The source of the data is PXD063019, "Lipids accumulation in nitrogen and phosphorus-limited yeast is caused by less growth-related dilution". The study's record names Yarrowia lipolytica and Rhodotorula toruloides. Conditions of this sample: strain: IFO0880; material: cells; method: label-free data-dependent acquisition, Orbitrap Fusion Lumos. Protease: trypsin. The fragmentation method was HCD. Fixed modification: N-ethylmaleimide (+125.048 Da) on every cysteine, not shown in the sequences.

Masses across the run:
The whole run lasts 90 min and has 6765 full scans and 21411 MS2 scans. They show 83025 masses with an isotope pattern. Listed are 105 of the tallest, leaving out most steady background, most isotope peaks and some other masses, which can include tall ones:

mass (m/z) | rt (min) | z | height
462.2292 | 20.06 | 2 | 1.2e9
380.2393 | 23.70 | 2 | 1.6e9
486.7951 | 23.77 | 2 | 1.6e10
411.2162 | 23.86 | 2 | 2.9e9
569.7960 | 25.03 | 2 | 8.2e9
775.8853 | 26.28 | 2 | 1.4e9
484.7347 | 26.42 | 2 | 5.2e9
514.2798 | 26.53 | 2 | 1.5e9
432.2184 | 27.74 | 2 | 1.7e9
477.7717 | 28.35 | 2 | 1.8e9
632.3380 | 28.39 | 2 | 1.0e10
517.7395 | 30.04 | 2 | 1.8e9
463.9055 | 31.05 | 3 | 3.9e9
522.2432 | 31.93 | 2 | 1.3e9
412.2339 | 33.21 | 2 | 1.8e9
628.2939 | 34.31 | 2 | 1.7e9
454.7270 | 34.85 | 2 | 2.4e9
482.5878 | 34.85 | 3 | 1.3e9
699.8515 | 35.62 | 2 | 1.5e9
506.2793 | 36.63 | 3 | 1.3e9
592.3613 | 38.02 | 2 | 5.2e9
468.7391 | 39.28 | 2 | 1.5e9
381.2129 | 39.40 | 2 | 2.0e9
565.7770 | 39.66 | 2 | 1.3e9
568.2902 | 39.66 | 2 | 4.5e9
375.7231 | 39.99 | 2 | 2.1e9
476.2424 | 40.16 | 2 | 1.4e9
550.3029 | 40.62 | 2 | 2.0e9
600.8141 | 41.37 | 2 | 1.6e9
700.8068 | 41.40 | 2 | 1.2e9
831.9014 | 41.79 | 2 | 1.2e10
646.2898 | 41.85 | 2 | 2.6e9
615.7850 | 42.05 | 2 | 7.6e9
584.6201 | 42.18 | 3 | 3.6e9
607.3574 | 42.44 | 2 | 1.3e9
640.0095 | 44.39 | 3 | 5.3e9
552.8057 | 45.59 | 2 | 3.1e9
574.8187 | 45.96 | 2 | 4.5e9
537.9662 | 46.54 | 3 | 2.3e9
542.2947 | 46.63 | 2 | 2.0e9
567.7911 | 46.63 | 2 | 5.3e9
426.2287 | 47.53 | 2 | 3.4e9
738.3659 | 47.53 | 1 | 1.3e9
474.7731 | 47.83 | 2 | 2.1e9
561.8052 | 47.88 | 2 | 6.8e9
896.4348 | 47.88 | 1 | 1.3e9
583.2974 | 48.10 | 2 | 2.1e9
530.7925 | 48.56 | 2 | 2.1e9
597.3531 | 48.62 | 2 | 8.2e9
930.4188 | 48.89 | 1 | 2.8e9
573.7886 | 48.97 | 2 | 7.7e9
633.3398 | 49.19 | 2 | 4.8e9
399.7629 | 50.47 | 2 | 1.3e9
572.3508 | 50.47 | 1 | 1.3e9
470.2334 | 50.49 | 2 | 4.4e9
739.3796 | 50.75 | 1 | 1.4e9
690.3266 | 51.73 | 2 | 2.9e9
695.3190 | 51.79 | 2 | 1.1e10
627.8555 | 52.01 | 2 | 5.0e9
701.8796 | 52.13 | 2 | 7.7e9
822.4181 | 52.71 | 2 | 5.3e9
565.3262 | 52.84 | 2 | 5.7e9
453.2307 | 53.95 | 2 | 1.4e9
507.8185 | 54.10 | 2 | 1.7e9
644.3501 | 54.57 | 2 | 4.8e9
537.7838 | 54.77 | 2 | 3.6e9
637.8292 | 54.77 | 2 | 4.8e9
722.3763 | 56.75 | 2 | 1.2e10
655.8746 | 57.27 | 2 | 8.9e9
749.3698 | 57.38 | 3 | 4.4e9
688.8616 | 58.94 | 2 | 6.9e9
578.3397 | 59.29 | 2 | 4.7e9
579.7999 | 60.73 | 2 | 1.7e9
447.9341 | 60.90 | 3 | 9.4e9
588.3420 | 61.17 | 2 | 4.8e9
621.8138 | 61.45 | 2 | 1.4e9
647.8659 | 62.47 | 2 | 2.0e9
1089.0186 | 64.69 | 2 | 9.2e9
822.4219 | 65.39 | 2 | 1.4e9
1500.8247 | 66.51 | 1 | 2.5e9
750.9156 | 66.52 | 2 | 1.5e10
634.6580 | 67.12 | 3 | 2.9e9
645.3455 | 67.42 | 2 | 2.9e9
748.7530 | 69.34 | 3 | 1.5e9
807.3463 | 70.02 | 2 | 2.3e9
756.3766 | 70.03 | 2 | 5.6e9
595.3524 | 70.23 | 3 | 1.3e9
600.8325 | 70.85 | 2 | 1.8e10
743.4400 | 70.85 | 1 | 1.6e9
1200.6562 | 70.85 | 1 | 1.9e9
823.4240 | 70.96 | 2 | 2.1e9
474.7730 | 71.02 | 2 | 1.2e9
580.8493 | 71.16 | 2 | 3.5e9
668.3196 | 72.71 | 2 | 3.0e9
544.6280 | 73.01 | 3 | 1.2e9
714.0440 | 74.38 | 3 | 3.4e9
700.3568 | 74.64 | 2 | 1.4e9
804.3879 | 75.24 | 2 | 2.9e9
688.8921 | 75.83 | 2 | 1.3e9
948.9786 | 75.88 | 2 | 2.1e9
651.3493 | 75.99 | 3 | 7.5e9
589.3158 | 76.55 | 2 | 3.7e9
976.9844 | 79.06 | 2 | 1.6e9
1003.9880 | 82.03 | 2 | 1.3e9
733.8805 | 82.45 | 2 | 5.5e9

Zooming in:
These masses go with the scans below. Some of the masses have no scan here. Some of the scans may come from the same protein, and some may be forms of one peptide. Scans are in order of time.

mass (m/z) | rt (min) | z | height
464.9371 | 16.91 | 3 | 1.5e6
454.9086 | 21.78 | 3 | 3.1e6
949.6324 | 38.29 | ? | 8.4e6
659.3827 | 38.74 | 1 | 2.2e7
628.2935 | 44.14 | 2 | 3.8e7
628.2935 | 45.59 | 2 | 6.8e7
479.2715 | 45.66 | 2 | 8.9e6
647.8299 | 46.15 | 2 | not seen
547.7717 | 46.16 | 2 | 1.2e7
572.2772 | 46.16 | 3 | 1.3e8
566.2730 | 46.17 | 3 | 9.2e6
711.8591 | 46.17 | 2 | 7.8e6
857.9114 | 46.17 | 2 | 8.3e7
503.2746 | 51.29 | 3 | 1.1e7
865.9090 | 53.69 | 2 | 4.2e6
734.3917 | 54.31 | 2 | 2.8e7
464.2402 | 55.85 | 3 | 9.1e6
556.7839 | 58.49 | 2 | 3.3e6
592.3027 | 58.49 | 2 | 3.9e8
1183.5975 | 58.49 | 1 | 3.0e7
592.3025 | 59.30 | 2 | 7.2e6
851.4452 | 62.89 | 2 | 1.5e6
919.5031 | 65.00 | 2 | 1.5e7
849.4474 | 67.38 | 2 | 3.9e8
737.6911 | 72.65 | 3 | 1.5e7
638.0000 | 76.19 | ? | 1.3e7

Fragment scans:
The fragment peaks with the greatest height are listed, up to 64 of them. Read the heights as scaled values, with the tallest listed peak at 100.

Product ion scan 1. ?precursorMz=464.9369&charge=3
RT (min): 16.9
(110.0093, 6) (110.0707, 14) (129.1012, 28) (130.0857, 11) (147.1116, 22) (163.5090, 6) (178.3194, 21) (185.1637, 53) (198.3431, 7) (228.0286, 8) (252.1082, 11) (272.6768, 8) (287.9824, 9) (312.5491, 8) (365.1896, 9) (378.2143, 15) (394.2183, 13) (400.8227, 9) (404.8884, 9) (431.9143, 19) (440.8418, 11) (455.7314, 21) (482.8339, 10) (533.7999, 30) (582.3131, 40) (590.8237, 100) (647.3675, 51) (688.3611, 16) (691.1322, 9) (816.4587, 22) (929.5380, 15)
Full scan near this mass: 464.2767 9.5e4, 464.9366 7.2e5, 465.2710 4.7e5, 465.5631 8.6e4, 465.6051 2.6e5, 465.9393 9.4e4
Proposed sequence: VINHLKEQGVQK
Confidence in the match: almost certain, 99%
Fragment assignments:
  590.82 y10^2+
  185.16 a2
  647.37 y11^2+
  582.31 y10-17^2+
  533.80 y9^2+
  129.10 y1-18
  816.46 y7
  147.11 y1
  431.91 y11^3+
  688.36 y6
  929.54 y8
  110.07 Imm-H
  394.22 y10^3+
  252.11 int. NH
  130.09 y1-17
  365.19 int. INH

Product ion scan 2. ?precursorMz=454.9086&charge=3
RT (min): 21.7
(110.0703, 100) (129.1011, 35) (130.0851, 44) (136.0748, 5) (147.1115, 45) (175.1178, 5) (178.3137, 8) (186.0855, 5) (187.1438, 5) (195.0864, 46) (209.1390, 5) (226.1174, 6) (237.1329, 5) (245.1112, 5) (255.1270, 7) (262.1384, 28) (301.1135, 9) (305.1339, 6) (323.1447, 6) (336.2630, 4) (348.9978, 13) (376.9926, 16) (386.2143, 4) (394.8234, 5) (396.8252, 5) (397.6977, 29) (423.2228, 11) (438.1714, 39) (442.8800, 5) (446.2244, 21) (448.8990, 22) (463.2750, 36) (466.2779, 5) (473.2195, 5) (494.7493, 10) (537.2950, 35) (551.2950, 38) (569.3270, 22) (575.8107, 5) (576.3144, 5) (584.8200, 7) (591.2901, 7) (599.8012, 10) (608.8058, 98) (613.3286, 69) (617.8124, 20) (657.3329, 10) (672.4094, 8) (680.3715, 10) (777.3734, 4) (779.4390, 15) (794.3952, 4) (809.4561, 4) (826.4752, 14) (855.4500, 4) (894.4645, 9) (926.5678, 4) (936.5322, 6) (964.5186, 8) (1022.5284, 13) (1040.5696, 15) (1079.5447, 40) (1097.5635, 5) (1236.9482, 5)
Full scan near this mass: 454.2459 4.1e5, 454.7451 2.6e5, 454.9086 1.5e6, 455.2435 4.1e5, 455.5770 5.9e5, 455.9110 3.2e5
Proposed sequence: HGQDVTRPPLDK
Confidence in the match: almost certain, 99%
Fragment assignments:
  110.07 Imm-H
  608.81 b11^2+
  613.33 y11^2+
  195.09 b2
  147.11 y1
  130.09 y1-17
  438.17 b4
  551.30 b10^2+
  463.28 y8^2+
  129.10 y1-18
  397.70 b7^2+
  262.14 y2
  569.33 y5
  448.90 precursor-18^3+
  446.22 b8^2+
  1040.57 y9
  826.48 y7
  423.22 int. PPLD
  494.75 b9^2+
  599.80 b11-18^2+
  301.11 int. GQD
  584.82 y10^2+
  323.14 b3
  305.13 b3-18
  576.31 y10-18^2+ 13C
  575.81 y10-18^2+
  186.09 int. GQ
  245.11 y2-17
  794.40 b7
  809.46 y7-17

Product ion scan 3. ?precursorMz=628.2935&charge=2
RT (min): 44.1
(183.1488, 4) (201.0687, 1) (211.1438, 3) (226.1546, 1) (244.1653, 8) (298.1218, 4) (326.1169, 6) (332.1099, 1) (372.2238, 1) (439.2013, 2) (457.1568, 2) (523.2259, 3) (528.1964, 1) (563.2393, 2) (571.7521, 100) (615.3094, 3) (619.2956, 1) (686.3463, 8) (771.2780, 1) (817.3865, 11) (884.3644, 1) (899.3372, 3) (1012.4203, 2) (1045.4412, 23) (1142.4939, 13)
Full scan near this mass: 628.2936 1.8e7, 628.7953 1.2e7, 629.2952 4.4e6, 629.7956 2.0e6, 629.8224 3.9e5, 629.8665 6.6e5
Proposed sequence: IPCMANEQPK
Confidence in the match: almost certain, 99%
Fragment assignments:
  571.75 y9^2+
  1045.44 y8
  1142.49 y9
  817.39 y7
  244.17 y2
  686.35 y6
  326.12 int. PC
  298.12 int. PC-28
  183.15 a2
  211.14 b2
  523.23 y8^2+
  615.31 y5
  1012.42 b8
  563.24 y9-17^2+
  457.16 int. PCM
  439.20 b3
  226.15 y2-18
  528.20 int. PCMA
  372.22 y3
  771.28 int. PCMANE
  884.36 b7

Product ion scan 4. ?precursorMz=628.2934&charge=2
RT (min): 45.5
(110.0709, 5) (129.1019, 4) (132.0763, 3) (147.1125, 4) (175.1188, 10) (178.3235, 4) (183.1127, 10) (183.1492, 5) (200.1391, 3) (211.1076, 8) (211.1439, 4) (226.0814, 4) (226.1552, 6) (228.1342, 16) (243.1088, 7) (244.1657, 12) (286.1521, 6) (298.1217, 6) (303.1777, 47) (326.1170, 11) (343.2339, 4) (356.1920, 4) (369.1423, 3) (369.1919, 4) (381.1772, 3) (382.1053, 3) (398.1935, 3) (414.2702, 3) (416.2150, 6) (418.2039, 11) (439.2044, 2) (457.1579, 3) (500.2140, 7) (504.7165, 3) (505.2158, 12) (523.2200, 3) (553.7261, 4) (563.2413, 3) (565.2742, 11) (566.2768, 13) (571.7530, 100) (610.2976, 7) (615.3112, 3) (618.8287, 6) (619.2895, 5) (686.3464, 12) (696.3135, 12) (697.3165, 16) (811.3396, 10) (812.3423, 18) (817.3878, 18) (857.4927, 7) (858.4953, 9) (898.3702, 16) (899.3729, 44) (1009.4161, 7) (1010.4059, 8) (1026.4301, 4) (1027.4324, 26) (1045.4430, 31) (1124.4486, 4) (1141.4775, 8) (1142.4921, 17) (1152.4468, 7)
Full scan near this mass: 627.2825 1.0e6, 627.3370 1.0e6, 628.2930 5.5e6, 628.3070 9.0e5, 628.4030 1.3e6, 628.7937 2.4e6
Same precursor as scan 3. The peaks in common include scan 3's y2, y5, y6, y7, y8, y8^2+, y9 and y9^2+.
Proposed sequence: IPCMANEQPK
Confidence in the match: almost certain, 99%
Fragment assignments:
  571.75 y9^2+
  1045.44 y8
  1027.43 y8-18
  817.39 y7
  1142.49 y9
  686.35 y6
  244.17 y2
  226.16 y2-18
  619.29 precursor-18^2+
  183.15 a2
  211.14 b2
  129.10 y1-18
  147.11 y1
  615.31 y5
  563.24 y9-17^2+
  457.16 int. PCM
  523.22 y8^2+
  439.20 b3

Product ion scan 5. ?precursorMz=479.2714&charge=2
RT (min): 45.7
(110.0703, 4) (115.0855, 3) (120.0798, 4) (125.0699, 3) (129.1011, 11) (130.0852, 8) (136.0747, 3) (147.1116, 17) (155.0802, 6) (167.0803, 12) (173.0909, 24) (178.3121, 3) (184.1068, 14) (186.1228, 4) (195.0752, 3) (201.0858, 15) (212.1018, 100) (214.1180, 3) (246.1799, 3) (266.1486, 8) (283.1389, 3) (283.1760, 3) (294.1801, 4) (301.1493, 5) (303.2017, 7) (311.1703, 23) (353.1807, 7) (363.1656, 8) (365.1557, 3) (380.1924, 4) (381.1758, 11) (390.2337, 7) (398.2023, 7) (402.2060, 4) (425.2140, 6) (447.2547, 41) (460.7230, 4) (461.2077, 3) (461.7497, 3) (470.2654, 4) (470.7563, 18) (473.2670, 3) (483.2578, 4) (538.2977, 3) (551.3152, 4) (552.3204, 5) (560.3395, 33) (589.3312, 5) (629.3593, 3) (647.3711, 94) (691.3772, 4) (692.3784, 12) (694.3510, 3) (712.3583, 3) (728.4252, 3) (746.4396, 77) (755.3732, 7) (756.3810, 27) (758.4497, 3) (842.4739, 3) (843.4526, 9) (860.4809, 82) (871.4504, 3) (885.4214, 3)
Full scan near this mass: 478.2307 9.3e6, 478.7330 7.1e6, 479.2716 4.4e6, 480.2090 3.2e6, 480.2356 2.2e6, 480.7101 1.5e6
Proposed sequence: PNVSIGSGVK
Confidence in the match: almost certain, 99%
Fragment assignments:
  212.10 b2
  647.37 y7
  860.48 y9
  746.44 y8
  447.25 y5
  560.34 y6
  311.17 b3
  470.76 precursor-17^2+
  147.11 y1
  184.11 a2
  129.10 y1-18
  381.18 b4-17
  843.45 y9-17
  130.09 y1-17
  303.20 y3
  390.23 y4
  398.20 b4
  301.15 int. NVS
  186.12 int. NV-28
  380.19 b4-18
  470.27 precursor-18^2+
  195.08 b2-17
  246.18 y2
  283.18 a3
  842.47 y9-18
  214.12 int. NV
  629.36 y7-18
  712.36 b8
  728.43 y8-18
  694.35 b8-18
  283.14 int. NVS-18

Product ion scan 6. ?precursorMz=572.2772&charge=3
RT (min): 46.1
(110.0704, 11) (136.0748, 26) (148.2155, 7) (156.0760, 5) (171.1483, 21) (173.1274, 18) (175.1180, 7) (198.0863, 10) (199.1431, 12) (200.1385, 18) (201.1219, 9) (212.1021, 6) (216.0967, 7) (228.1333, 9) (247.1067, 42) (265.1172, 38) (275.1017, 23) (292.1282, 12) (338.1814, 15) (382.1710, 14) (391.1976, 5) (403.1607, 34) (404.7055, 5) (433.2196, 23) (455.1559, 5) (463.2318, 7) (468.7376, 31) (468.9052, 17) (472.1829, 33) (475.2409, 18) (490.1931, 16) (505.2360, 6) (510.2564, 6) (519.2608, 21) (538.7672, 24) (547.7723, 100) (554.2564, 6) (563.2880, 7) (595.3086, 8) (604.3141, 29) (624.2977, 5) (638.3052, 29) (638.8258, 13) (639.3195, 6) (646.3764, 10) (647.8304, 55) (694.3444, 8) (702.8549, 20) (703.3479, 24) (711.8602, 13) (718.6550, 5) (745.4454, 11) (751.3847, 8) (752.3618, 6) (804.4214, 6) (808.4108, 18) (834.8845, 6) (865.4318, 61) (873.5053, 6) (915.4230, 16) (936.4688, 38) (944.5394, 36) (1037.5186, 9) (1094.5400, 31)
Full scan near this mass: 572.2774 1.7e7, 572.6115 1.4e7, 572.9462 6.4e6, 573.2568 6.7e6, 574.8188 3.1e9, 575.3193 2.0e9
Proposed sequence: EYQSLGTAGGLYHYR
Confidence in the match: almost certain, 99%
Fragment assignments:
  547.77 y10^2+
  865.43 y7
  647.83 y12^2+
  265.12 a2
  936.47 y8
  403.16 b3-18
  1094.54 y10
  468.74 y8^2+
  604.31 y11^2+
  638.31 y4
  136.07 Imm-Y
  538.77 y10-18^2+
  703.35 y13-17^2+
  275.10 b2-18
  433.22 y7^2+
  519.26 y9^2+
  702.85 y13-18^2+
  475.24 y3
  173.13 int. SL-28
  808.41 y6
  490.19 b4-18
  338.18 y2
  711.86 y13^2+
  638.83 y12-18^2+
  292.13 int. YQ
  110.07 Imm-H
  198.09 int. QS-18
  201.12 int. SL
  228.13 int. GGL
  1037.52 y9
  751.38 y5
  595.31 y11-18^2+
  175.12 y1
  216.10 int. QS
  639.32 y12-17^2+
  510.26 y9-18^2+
  391.20 int. GGLY
  404.71 y6^2+

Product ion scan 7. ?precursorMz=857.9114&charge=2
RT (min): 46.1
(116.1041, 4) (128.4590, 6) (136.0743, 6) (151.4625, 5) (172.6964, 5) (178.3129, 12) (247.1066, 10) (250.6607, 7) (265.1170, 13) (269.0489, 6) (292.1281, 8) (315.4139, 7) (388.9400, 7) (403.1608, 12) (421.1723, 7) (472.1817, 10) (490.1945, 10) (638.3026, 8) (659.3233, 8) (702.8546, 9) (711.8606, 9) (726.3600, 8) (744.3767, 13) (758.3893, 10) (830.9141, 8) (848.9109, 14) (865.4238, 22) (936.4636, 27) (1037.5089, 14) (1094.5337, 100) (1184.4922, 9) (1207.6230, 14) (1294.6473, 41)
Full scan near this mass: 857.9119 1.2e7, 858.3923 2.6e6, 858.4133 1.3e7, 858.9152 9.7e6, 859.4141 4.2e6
The same neutral mass as scan 6, at another charge and at about the same time. The peaks in common include scan 6's y4, y7, y8, y9, y10 and y13^2+.
Proposed sequence: EYQSLGTAGGLYHYR
Confidence in the match: almost certain, 99%
Fragment assignments:
  1094.53 y10
  1294.65 y12
  936.46 y8
  865.42 y7
  1207.62 y11
  1037.51 y9
  848.91 precursor-18^2+
  265.12 a2
  403.16 b3-18
  490.19 b4-18
  702.85 y13-18^2+
  711.86 y13^2+
  638.30 y4
  292.13 int. YQ
  421.17 b3
  136.07 Imm-Y

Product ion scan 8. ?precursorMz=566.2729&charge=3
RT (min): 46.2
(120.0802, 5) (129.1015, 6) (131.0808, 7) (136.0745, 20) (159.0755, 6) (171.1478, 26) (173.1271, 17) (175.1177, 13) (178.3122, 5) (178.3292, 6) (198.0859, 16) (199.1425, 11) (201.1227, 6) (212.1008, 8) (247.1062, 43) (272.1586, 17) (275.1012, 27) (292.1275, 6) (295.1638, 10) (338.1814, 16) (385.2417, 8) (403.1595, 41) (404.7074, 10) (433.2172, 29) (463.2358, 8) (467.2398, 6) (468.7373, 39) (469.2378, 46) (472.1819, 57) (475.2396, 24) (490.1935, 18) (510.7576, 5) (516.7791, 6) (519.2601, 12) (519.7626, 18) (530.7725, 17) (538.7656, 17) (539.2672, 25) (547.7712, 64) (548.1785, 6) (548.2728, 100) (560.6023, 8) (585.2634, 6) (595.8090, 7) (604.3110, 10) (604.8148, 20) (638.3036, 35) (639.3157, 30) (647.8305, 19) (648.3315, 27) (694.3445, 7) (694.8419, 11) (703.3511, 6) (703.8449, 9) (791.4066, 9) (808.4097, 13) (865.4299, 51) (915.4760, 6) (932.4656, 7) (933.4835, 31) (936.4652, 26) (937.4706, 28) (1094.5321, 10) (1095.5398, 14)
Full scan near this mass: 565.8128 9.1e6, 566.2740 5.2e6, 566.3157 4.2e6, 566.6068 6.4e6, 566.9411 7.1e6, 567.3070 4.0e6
Relative to scan 7, the neutral mass is about 18.01 Da lighter. Recurring here: scan 7's y4, y7, y8 and y10. Moved by the same mass: that scan's b3 to 403.16.
Proposed sequence: (pyro)-EYQSLGTAGGLYHYR
Confidence in the match: more likely than not, 75%
Fragment assignments:
  547.77 y10^2+
  472.18 b4-18
  865.43 y7
  469.24 y8^2+ 13C
  247.11 a2
  403.16 b3
  468.74 y8^2+
  638.30 y4
  639.32 y12-17^2+
  433.22 y7^2+
  937.47 y8 13C
  275.10 b2
  648.33 y12^2+ 13C
  936.47 y8
  475.24 y3
  136.07 Imm-Y
  647.83 y12^2+
  490.19 b4
  272.16 int. LGT
  173.13 int. SL-28
  538.77 y10-18^2+
  338.18 y2
  808.41 y6
  175.12 y1
  519.26 y9^2+
  404.71 y6^2+
  604.31 y11^2+
  1094.53 y10
  560.60 precursor-17^3+
  131.08 int. GT-28
  292.13 int. YQ
  159.08 int. GT
  201.12 int. SL
  703.35 y13-17^2+
  585.26 b5-18

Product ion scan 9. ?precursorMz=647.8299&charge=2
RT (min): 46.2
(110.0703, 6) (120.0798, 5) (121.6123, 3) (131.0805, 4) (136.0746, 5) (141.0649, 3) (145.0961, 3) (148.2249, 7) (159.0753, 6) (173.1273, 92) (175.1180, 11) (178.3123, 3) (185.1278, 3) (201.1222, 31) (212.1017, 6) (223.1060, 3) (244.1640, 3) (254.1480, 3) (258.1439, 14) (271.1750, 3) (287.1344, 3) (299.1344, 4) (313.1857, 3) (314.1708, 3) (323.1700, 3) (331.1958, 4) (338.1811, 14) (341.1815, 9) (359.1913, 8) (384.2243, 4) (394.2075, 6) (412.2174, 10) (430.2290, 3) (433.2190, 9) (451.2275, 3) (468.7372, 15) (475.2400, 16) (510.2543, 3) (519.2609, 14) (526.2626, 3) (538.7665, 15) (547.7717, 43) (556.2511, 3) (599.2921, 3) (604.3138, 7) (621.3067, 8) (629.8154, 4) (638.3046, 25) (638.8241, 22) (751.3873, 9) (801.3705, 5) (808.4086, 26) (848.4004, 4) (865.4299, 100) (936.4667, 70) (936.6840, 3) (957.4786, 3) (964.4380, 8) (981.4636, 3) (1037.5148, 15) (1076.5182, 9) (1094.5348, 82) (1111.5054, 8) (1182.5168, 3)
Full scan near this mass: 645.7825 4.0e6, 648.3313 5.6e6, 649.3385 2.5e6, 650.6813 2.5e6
Relative to scan 7, this peptide measures about 420.16 Da lighter. Shared peaks include that scan's y4, y7, y8, y9 and y10.
Proposed sequence: SLGTAGGLYHYR
Confidence in the match: almost certain, 99%
Fragment assignments:
  865.43 y7
  173.13 a2
  1094.53 y10
  936.47 y8
  547.77 y10^2+
  201.12 b2
  808.41 y6
  638.30 y4
  638.82 precursor-18^2+
  475.24 y3
  538.77 y10-18^2+
  1037.51 y9
  468.74 y8^2+
  338.18 y2
  519.26 y9^2+
  258.14 b3
  175.12 y1
  412.22 b5-18
  1076.52 y10-18
  751.39 y5
  341.18 b4-18
  433.22 y7^2+
  359.19 b4
  604.31 y11^2+
  159.08 int. GT
  110.07 Imm-H
  136.07 Imm-Y
  131.08 int. GT-28
  848.40 y7-17
  331.20 a4
  510.25 y9-18^2+
  141.06 int. GT-18
  526.26 b7-18
  430.23 b5
  287.13 int. GTAG
  957.48 b10

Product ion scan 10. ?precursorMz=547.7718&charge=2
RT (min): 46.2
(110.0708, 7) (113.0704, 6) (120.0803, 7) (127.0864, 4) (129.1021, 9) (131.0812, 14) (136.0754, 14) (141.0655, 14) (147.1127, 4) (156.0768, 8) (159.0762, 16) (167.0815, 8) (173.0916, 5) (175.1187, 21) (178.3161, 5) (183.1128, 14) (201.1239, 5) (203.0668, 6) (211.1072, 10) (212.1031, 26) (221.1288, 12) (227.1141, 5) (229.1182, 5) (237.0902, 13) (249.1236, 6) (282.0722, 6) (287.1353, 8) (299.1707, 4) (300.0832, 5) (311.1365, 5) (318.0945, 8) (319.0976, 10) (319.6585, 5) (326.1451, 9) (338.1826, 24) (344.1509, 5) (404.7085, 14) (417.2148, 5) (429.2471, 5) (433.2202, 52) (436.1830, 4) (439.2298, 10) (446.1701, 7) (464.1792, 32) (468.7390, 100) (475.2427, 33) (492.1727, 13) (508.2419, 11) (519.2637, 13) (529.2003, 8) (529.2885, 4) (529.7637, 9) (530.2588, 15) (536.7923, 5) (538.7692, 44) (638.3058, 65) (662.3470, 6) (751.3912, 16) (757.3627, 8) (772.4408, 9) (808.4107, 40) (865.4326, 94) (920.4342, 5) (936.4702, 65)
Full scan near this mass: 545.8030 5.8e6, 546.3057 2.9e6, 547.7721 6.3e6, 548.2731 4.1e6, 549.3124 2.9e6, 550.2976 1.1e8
Against scan 9, this peptide measures about 200.12 Da lighter. Shared peaks include scan 9's y4, y5, y6, y7, y7^2+, y8, y8^2+ and y9^2+. Moved by the same mass: scan 9's b4 to 159.08 (b2 here), b10 to 757.36 (b8 here).
Proposed sequence: GTAGGLYHYR
Confidence in the match: almost certain, 99%
Fragment assignments:
  468.74 y8^2+
  865.43 y7
  638.31 y4
  936.47 y8
  433.22 y7^2+
  538.77 precursor-18^2+
  808.41 y6
  475.24 y3
  212.10 b3-18
  338.18 y2
  175.12 y1
  751.39 y5
  159.08 b2
  131.08 a2
  404.71 y6^2+
  141.07 b2-18
  136.08 Imm-Y
  519.26 y9^2+
  439.23 b6-18
  326.15 b5-18
  757.36 b8
  287.14 b4
  110.07 Imm-H
  173.09 int. TA
  920.43 b9
  299.17 int. AGGL

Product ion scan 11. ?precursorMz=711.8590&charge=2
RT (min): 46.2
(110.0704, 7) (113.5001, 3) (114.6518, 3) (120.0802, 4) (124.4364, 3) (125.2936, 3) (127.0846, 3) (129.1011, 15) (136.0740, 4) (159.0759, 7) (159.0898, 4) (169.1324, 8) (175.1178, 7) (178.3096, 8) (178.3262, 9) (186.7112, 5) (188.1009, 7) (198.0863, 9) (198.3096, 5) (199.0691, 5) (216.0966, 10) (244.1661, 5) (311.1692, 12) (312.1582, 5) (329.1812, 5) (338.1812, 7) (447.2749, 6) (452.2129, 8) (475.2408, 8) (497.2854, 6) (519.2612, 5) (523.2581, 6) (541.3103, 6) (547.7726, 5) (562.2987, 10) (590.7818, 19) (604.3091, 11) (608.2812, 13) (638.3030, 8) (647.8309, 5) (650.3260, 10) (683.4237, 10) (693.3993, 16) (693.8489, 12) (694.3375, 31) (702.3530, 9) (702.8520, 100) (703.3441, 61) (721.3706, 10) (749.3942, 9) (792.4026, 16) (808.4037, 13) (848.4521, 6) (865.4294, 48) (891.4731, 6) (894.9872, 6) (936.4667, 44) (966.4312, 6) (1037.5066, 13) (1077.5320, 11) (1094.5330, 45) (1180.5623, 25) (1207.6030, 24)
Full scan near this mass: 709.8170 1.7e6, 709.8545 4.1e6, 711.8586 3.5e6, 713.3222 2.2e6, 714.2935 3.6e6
Compared with scan 9, the neutral mass is about 128.06 Da heavier. The peaks in common include that scan's y6, y7, y8, y9, y9^2+, y10, y10^2+ and y11^2+. Moved by the same mass: that scan's b2 to 329.18 (b3 here).
Proposed sequence: QSLGTAGGLYHYR
Confidence in the match: almost certain, 99%
Fragment assignments:
  702.85 precursor-18^2+
  703.34 precursor-17^2+
  865.43 y7
  1094.53 y10
  936.47 y8
  1207.60 y11
  1037.51 y9
  808.40 y6
  311.17 b3-18
  604.31 y11^2+
  216.10 b2
  198.09 b2-18
  638.30 y4
  475.24 y3
  175.12 y1
  338.18 y2
  110.07 Imm-H
  159.08 int. GT
  188.10 a2
  519.26 y9^2+
  329.18 b3
  547.77 y10^2+
  199.07 b2-17
  312.16 b3-17
  647.83 y12^2+
  136.07 Imm-Y

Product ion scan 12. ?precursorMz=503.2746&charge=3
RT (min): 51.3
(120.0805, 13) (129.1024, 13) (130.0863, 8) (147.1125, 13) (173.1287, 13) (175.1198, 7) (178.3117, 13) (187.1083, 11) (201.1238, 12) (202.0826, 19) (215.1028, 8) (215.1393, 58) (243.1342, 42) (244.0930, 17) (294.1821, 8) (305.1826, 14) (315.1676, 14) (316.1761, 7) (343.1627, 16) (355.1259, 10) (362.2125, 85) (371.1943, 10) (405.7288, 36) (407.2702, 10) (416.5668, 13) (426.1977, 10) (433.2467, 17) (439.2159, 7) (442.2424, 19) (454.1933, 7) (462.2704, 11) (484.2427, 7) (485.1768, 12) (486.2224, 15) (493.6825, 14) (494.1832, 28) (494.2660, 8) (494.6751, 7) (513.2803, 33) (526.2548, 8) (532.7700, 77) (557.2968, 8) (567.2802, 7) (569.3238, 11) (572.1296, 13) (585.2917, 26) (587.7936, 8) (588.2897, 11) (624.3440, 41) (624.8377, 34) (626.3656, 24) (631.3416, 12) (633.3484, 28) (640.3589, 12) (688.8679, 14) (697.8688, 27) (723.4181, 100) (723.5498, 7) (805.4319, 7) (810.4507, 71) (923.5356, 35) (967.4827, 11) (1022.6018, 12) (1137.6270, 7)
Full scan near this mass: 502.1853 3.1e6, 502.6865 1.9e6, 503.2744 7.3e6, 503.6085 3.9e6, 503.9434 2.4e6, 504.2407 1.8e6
Proposed sequence: LEQDVLSPLAHTGK
Confidence in the match: almost certain, 99%
Fragment assignments:
  723.42 y7
  362.21 y7^2+
  810.45 y8
  215.14 a2
  243.13 b2
  624.34 y12-18^2+
  405.73 y8^2+
  923.54 y9
  624.84 y12-17^2+
  513.28 y5
  633.35 y12^2+
  697.87 y13^2+
  585.29 b5
  626.37 y6
  442.24 y4
  244.09 int. QD
  343.16 int. QDV
  486.22 b4
  305.18 y3
  688.87 y13-18^2+
  173.13 int. LS-28
  147.11 y1
  129.10 y1-18
  201.12 int. LS
  1022.60 y10
  462.27 y9^2+
  187.11 y2-17
  569.32 y11^2+
  371.19 b3
  557.30 a5
  130.09 y1-17
  215.10 int. DV
  1137.63 y11
  567.28 b5-18

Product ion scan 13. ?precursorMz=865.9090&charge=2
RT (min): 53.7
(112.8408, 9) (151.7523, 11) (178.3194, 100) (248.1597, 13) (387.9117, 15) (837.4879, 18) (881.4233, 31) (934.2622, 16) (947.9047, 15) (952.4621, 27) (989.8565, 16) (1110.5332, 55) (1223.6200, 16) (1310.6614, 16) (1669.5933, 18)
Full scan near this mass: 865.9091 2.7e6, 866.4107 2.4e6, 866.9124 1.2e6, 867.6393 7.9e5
Proposed sequence: EYQSLGTAGGLYH(ox)YR
Confidence in the match: less likely, 35%
Fragment assignments:
  1110.53 y10
  881.42 y7
  952.46 y8
  1223.62 y11
  1310.66 y12

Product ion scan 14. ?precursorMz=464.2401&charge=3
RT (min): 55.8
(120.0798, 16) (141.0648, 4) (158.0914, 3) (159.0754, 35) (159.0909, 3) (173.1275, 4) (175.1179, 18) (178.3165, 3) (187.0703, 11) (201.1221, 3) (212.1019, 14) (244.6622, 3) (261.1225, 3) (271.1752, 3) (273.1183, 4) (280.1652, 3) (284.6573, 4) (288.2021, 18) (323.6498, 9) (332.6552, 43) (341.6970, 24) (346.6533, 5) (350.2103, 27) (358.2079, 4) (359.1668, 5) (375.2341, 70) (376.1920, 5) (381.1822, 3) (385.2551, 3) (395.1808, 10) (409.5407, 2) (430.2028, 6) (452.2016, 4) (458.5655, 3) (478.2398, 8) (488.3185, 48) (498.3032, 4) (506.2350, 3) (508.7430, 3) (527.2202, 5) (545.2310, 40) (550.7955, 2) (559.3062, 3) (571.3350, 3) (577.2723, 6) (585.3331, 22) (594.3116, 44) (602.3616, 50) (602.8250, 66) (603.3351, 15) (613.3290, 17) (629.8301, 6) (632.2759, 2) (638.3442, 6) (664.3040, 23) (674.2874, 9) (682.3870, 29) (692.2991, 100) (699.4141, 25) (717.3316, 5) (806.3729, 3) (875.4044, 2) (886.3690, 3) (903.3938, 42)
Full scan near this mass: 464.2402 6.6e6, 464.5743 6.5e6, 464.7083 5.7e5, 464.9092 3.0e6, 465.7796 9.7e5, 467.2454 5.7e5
Proposed sequence: DASRDFPNLSIR
Confidence in the match: almost certain, 99%
Fragment assignments:
  692.30 b6
  375.23 y3
  602.83 y10^2+
  602.36 y5
  488.32 y4
  594.31 y10-17^2+
  903.39 b8
  545.23 b5
  159.08 a2
  682.39 y6-17
  350.21 y6^2+
  699.41 y6
  341.70 y6-17^2+
  664.30 a6
  585.33 y5-17
  175.12 y1
  288.20 y2
  120.08 Imm-F
  212.10 int. PN
  187.07 b2
  395.18 b7^2+
  674.29 b6-18
  629.83 y11-17^2+
  430.20 b4
  638.34 y11^2+
  527.22 b5-18
  359.17 int. SRD
  346.65 b6^2+
  452.20 b8^2+
  173.13 int. LS-28
  273.12 b5^2+
  358.21 y3-17
  508.74 b9^2+
  506.24 int. SRDF
  244.66 y4^2+
  201.12 int. LS
  458.57 precursor-17^3+
  271.18 y2-17
  158.09 y1-17
  559.31 y9^2+
  886.37 b8-17
  875.40 a8
  550.80 y9-17^2+

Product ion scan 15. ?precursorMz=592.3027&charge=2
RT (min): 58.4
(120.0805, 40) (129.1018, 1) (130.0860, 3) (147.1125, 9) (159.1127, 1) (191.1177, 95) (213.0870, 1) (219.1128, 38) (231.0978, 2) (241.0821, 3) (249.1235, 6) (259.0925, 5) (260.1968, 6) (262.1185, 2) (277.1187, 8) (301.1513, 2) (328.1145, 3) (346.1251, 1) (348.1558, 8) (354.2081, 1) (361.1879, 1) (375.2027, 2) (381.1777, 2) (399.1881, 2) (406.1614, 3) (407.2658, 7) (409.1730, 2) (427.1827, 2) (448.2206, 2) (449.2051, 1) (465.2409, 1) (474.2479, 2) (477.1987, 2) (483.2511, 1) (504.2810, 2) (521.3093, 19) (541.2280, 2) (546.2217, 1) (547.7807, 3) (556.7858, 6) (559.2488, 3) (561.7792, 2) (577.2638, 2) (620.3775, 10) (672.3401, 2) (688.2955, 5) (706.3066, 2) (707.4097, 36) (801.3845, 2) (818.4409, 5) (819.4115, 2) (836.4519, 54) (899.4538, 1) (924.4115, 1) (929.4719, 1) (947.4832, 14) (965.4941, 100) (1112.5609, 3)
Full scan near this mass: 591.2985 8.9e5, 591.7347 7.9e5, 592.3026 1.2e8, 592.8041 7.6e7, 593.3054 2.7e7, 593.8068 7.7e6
Proposed sequence: AFEESVNFIK
Confidence in the match: almost certain, 99%
Fragment assignments:
  965.49 y8
  191.12 a2
  836.45 y7
  120.08 Imm-F
  219.11 b2
  707.41 y6
  521.31 y4
  947.48 y8-18
  620.38 y5
  147.11 y1
  277.12 int. FE
  348.16 b3
  407.27 y3
  260.20 y2
  249.12 int. FE-28
  556.79 y9^2+
  818.44 y7-18
  259.09 int. EE
  241.08 int. EE-18
  130.09 y1-17
  328.11 int. EES-18
  406.16 int. FEE
  547.78 y9-18^2+
  1112.56 y9
  477.20 b4
  448.22 int. SVNF
  504.28 y4-17
  375.20 int. NFI
  231.10 int. EE-28
  301.15 int. SVN
  474.25 y8-18^2+
  262.12 int. NF
  361.19 int. VNF
  483.25 y8^2+
  129.10 y1-18
  346.13 int. EES
  354.21 y6^2+
  924.41 b8
  546.22 b5-18
  449.21 a4

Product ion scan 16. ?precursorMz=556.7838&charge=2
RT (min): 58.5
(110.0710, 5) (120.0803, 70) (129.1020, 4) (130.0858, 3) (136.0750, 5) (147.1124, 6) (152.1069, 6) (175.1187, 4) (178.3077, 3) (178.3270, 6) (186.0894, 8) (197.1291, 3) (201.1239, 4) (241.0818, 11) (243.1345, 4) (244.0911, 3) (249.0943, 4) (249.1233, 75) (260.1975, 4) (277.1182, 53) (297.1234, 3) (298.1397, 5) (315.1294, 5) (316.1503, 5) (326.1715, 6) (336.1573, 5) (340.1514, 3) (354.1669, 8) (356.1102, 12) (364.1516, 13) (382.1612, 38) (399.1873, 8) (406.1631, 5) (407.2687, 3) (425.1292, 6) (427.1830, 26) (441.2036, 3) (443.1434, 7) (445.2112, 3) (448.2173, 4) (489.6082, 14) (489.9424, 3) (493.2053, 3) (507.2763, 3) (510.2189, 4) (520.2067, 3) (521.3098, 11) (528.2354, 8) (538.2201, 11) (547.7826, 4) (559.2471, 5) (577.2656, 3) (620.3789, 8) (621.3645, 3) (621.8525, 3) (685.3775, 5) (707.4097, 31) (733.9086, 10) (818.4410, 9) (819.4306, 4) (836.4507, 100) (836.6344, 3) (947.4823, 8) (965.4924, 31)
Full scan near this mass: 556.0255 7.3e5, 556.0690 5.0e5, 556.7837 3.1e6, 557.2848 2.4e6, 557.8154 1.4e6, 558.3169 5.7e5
Compared with scan 15, this peptide measures about 71.04 Da lighter. The two peak together, so the shorter may have broken off the longer in the ion source. Shared peaks include that scan's y1, y2, y3, y4, y5, y6, y7 and y8. Moved by the same mass: that scan's b3 to 277.12 (b2 here), b4 to 406.16 (b3 here).
Proposed sequence: FEESVNFIK
Confidence in the match: almost certain, 99%
Fragment assignments:
  836.45 y7
  249.12 a2
  120.08 Imm-F
  277.12 b2
  965.49 y8
  707.41 y6
  521.31 y4
  818.44 y7-18
  620.38 y5
  947.48 y8-18
  147.11 y1
  316.15 int. ESV
  298.14 int. ESV-18
  406.16 b3
  547.78 precursor-18^2+
  260.20 y2
  129.10 y1-18
  448.22 int. SVNF
  819.43 y7-17
  407.27 y3
  130.09 y1-17

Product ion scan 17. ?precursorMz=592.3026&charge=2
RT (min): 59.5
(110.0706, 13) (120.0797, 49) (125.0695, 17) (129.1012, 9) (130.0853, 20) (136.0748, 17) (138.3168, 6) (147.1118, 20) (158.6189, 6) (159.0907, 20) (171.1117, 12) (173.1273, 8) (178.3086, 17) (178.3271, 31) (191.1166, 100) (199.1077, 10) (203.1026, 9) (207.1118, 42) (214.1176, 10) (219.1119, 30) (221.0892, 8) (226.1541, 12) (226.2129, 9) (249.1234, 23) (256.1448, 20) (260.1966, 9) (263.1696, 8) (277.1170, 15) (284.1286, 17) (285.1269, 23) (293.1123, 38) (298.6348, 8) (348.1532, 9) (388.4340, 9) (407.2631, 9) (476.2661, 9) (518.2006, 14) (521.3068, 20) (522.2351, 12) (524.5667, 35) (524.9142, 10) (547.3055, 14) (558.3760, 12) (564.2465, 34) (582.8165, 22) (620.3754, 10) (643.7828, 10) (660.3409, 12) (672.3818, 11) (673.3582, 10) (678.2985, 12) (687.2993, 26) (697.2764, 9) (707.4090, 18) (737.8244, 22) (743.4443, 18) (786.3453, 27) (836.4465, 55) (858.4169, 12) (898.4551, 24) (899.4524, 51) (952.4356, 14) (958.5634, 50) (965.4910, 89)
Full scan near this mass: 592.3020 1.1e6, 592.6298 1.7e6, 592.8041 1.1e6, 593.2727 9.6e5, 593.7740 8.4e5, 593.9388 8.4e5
The same precursor as scan 15. Recurring here: scan 15's y1, y2, y3, y4, y5, y6, y7 and y8.
Proposed sequence: AFEESVNFIK
Confidence in the match: almost certain, 99%
Fragment assignments:
  191.12 a2
  965.49 y8
  836.45 y7
  120.08 Imm-F
  219.11 b2
  521.31 y4
  147.11 y1
  130.09 y1-17
  707.41 y6
  620.38 y5
  407.26 y3
  348.15 b3
  129.10 y1-18
  260.20 y2

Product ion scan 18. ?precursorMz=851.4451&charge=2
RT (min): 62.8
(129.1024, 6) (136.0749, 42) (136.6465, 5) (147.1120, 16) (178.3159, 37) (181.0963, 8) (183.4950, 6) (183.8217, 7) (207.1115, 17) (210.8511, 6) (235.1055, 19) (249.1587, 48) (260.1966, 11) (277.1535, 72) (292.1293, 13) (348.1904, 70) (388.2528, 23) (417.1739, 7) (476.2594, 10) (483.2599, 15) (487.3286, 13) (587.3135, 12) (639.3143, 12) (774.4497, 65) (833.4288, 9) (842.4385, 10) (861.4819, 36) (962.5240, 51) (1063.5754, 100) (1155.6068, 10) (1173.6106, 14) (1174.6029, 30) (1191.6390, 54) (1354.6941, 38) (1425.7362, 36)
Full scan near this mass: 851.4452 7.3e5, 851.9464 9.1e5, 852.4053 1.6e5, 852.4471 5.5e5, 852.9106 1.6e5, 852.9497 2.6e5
Proposed sequence: LYAYQTTSPW(kyn)VQIK
Confidence in the match: highly likely, 90%
Fragment assignments:
  1063.58 y9
  277.15 b2
  348.19 b3
  774.45 y6
  1191.64 y10
  962.52 y8
  249.16 a2
  136.07 Imm-Y
  1354.69 y11
  1425.74 y12
  861.48 y7
  1174.60 y10-17
  388.25 y3
  235.11 int. YA
  207.11 int. YA-28
  147.11 y1
  1173.61 y10-18
  487.33 y4
  292.13 int. YQ
  587.31 y10-18^2+
  639.31 b5
  260.20 y2
  842.44 precursor-18^2+
  129.10 y1-18

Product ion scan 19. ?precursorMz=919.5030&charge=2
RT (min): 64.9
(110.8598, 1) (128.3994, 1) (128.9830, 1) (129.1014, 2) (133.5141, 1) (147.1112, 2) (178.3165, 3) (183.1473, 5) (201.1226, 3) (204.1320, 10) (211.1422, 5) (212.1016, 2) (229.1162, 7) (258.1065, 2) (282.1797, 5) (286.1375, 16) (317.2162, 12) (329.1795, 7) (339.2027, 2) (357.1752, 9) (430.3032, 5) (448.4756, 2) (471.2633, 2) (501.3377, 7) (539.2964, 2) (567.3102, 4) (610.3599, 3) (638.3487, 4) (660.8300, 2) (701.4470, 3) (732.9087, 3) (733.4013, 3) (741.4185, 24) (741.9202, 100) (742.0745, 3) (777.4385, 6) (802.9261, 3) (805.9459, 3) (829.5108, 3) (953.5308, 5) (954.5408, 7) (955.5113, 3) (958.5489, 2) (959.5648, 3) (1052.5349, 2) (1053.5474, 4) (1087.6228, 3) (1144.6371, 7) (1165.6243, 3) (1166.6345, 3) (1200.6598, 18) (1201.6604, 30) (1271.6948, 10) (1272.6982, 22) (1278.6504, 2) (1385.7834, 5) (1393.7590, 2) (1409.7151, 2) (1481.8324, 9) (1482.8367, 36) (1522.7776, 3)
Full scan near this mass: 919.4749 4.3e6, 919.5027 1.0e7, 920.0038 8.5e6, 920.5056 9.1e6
Proposed sequence: VEGAPLAGGQQ(deam)QSIAILGK
Confidence in the match: highly likely, 90%
Fragment assignments:
  741.42 y15^2+
  1200.66 y12
  286.14 b3
  317.22 y3
  204.13 y2
  1271.69 y13
  357.18 b4
  1481.83 y15
  329.18 a4
  501.34 y5
  229.12 b2
  430.30 y4
  282.18 int. APL
  638.35 b7
  567.31 b6
  732.91 y15-17^2+
  701.45 y7
  829.51 y8
  201.12 a2
  958.55 y9
  339.20 int. GAPL
  129.10 y1-18
  147.11 y1
  258.11 int. EGA
  471.26 y9-17^2+

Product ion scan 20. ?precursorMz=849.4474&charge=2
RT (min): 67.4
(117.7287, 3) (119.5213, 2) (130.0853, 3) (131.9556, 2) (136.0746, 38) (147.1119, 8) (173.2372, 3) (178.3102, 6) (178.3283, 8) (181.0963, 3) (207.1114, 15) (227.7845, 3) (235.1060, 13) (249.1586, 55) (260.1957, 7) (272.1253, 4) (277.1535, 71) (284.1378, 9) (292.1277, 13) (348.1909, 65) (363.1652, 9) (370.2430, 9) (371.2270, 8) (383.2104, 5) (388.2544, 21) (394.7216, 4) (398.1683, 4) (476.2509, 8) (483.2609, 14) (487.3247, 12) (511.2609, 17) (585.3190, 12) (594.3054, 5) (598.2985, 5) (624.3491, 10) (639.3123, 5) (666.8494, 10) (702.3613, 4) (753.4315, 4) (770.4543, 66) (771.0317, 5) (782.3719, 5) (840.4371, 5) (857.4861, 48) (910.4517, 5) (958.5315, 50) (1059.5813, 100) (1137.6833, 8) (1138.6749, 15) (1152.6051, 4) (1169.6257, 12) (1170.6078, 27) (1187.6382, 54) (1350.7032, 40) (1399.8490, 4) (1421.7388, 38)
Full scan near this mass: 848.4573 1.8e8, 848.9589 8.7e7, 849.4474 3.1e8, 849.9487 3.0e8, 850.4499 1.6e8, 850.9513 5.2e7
Relative to scan 18, the neutral mass is about 4.00 Da lighter. The peaks in common include that scan's b2, b3, b5, y1, y2, y3 and y4. Moved by the same mass: scan 18's y6 to 770.45, y7 to 857.49, y8 to 958.53, y9 to 1059.58, y10 to 1187.64.
Proposed sequence: LYAYQTTSPWVQIK
Confidence in the match: almost certain, 99%
Fragment assignments:
  1059.58 y9
  277.15 b2
  770.45 y6
  348.19 b3
  249.16 a2
  1187.64 y10
  958.53 y8
  857.49 y7
  1350.70 y11
  1421.74 y12
  136.07 Imm-Y
  1170.61 y10-17
  388.25 y3
  207.11 int. YA-28
  235.11 int. YA
  292.13 int. YQ
  487.32 y4
  1169.63 y10-18
  585.32 y10-18^2+
  666.85 y11-18^2+
  624.35 int. PWVQI
  284.14 int. PW
  370.24 y3-18
  363.17 int. AYQ
  371.23 y3-17
  147.11 y1
  260.20 y2
  639.31 b5
  840.44 precursor-18^2+
  398.17 int. YAY
  753.43 y6-17
  702.36 y12-18^2+
  130.09 y1-17

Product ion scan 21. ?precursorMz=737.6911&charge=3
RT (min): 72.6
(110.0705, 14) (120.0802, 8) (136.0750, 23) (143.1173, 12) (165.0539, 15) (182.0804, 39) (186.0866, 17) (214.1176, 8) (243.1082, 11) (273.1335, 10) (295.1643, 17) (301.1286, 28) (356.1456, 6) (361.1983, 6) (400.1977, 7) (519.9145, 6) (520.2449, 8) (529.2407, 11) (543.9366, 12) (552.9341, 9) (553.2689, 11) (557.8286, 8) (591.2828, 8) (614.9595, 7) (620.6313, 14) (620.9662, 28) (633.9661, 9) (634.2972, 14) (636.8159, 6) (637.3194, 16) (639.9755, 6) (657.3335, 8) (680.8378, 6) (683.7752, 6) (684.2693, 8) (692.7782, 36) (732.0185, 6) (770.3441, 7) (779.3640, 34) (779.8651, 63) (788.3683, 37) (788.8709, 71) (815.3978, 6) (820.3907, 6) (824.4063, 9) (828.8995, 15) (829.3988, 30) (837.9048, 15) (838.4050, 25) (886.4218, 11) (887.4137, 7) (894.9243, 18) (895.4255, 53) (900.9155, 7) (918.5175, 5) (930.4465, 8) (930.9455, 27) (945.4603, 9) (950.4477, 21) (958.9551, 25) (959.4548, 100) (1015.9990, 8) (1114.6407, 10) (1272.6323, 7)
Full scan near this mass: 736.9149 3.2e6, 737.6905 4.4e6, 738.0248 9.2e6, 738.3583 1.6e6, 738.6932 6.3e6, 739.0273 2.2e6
Proposed sequence: HYVEKPEEFLSDTVNAGLY
Confidence in the match: almost certain, 99%
Fragment assignments:
  779.87 b13-17^2+
  182.08 y1
  788.37 b13^2+
  779.36 b13-18^2+
  829.40 b14-17^2+
  301.13 b2
  958.96 b17^2+
  838.41 b14^2+ 13C
  136.08 Imm-Y
  950.45 b17-17^2+
  894.92 b15^2+
  295.16 y2
  186.09 int. NA
  828.90 b14-18^2+
  837.90 b14^2+
  110.07 Imm-H
  529.24 b4
  886.42 b15-17^2+
  243.11 int. NAG
  273.13 a2
  657.33 b5
  120.08 Imm-F
  214.12 int. VN
  520.24 y5-17
  930.45 b16^2+
  400.20 b3
  1272.63 b10
  356.15 int. PEE
  636.82 b10^2+
  732.02 precursor-17^3+

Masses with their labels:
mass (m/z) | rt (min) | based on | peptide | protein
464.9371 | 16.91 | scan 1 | VINHLKEQGVQK | Alpha beta-hydrolase (A0A0K3CUT2)
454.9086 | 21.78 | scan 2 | HGQDVTRPPLDK | Alpha beta-hydrolase (A0A0K3CUT2)
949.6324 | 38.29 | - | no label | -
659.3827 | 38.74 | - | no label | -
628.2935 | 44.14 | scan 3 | IPCMANEQPK | Phosphoenolpyruvate carboxykinase (ATP) (A0A2S9ZY59)
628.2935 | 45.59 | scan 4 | IPCMANEQPK | Phosphoenolpyruvate carboxykinase (ATP) (A0A2S9ZY59)
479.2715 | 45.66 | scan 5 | PNVSIGSGVK | mannose-1-phosphate guanylyltransferase (A0A0K3CU80)
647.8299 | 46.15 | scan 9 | SLGTAGGLYHYR | mannose-1-phosphate guanylyltransferase (A0A0K3CU80)
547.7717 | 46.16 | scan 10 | GTAGGLYHYR | mannose-1-phosphate guanylyltransferase (A0A0K3CU80)
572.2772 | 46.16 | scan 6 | EYQSLGTAGGLYHYR | mannose-1-phosphate guanylyltransferase (A0A0K3CU80)
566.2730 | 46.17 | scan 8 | (pyro)-EYQSLGTAGGLYHYR (uncertain) | mannose-1-phosphate guanylyltransferase (A0A0K3CU80), if the peptide is right
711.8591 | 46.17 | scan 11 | QSLGTAGGLYHYR | mannose-1-phosphate guanylyltransferase (A0A0K3CU80)
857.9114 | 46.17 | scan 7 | EYQSLGTAGGLYHYR | mannose-1-phosphate guanylyltransferase (A0A0K3CU80)
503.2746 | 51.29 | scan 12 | LEQDVLSPLAHTGK | mannose-1-phosphate guanylyltransferase (A0A0K3CU80)
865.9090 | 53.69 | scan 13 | EYQSLGTAGGLYH(ox)YR (only a guess) | mannose-1-phosphate guanylyltransferase (A0A0K3CU80), if the peptide is right
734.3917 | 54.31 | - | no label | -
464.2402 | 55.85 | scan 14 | DASRDFPNLSIR | mannose-1-phosphate guanylyltransferase (A0A0K3CU80)
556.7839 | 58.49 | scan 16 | FEESVNFIK | Alpha beta-hydrolase (A0A0K3CUT2)
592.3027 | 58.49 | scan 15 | AFEESVNFIK | Alpha beta-hydrolase (A0A0K3CUT2)
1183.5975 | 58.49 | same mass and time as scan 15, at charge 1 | AFEESVNFIK | Alpha beta-hydrolase (A0A0K3CUT2)
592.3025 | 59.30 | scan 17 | AFEESVNFIK | Alpha beta-hydrolase (A0A0K3CUT2)
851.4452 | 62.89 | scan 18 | LYAYQTTSPW(kyn)VQIK | mannose-1-phosphate guanylyltransferase (A0A0K3CU80)
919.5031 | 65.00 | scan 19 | VEGAPLAGGQQ(deam)QSIAILGK | mannose-1-phosphate guanylyltransferase (A0A0K3CU80)
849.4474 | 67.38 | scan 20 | LYAYQTTSPWVQIK | mannose-1-phosphate guanylyltransferase (A0A0K3CU80)
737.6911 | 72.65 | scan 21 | HYVEKPEEFLSDTVNAGLY | mannose-1-phosphate guanylyltransferase (A0A0K3CU80)
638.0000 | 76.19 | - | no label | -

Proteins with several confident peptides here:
- Scans 1, 2, 15, 16 and 17: 4 peptides of Alpha beta-hydrolase (FGENESH: predicted gene_15.183, A0A0K3CUT2). These scans cover residues 102-125 and 234-243 of its 246 residues.
- Scans 5, 6, 7, 9, 10, 11, 12, 14, 18, 19, 20 and 21: 10 peptides of mannose-1-phosphate guanylyltransferase (FGENESH: predicted gene_14.192, A0A0K3CU80). These scans cover residues 93-104, 108-122, 189-207, 243-270, 337-346 and 387-405 of its 436 residues. Scans 8 and 13 may belong here too.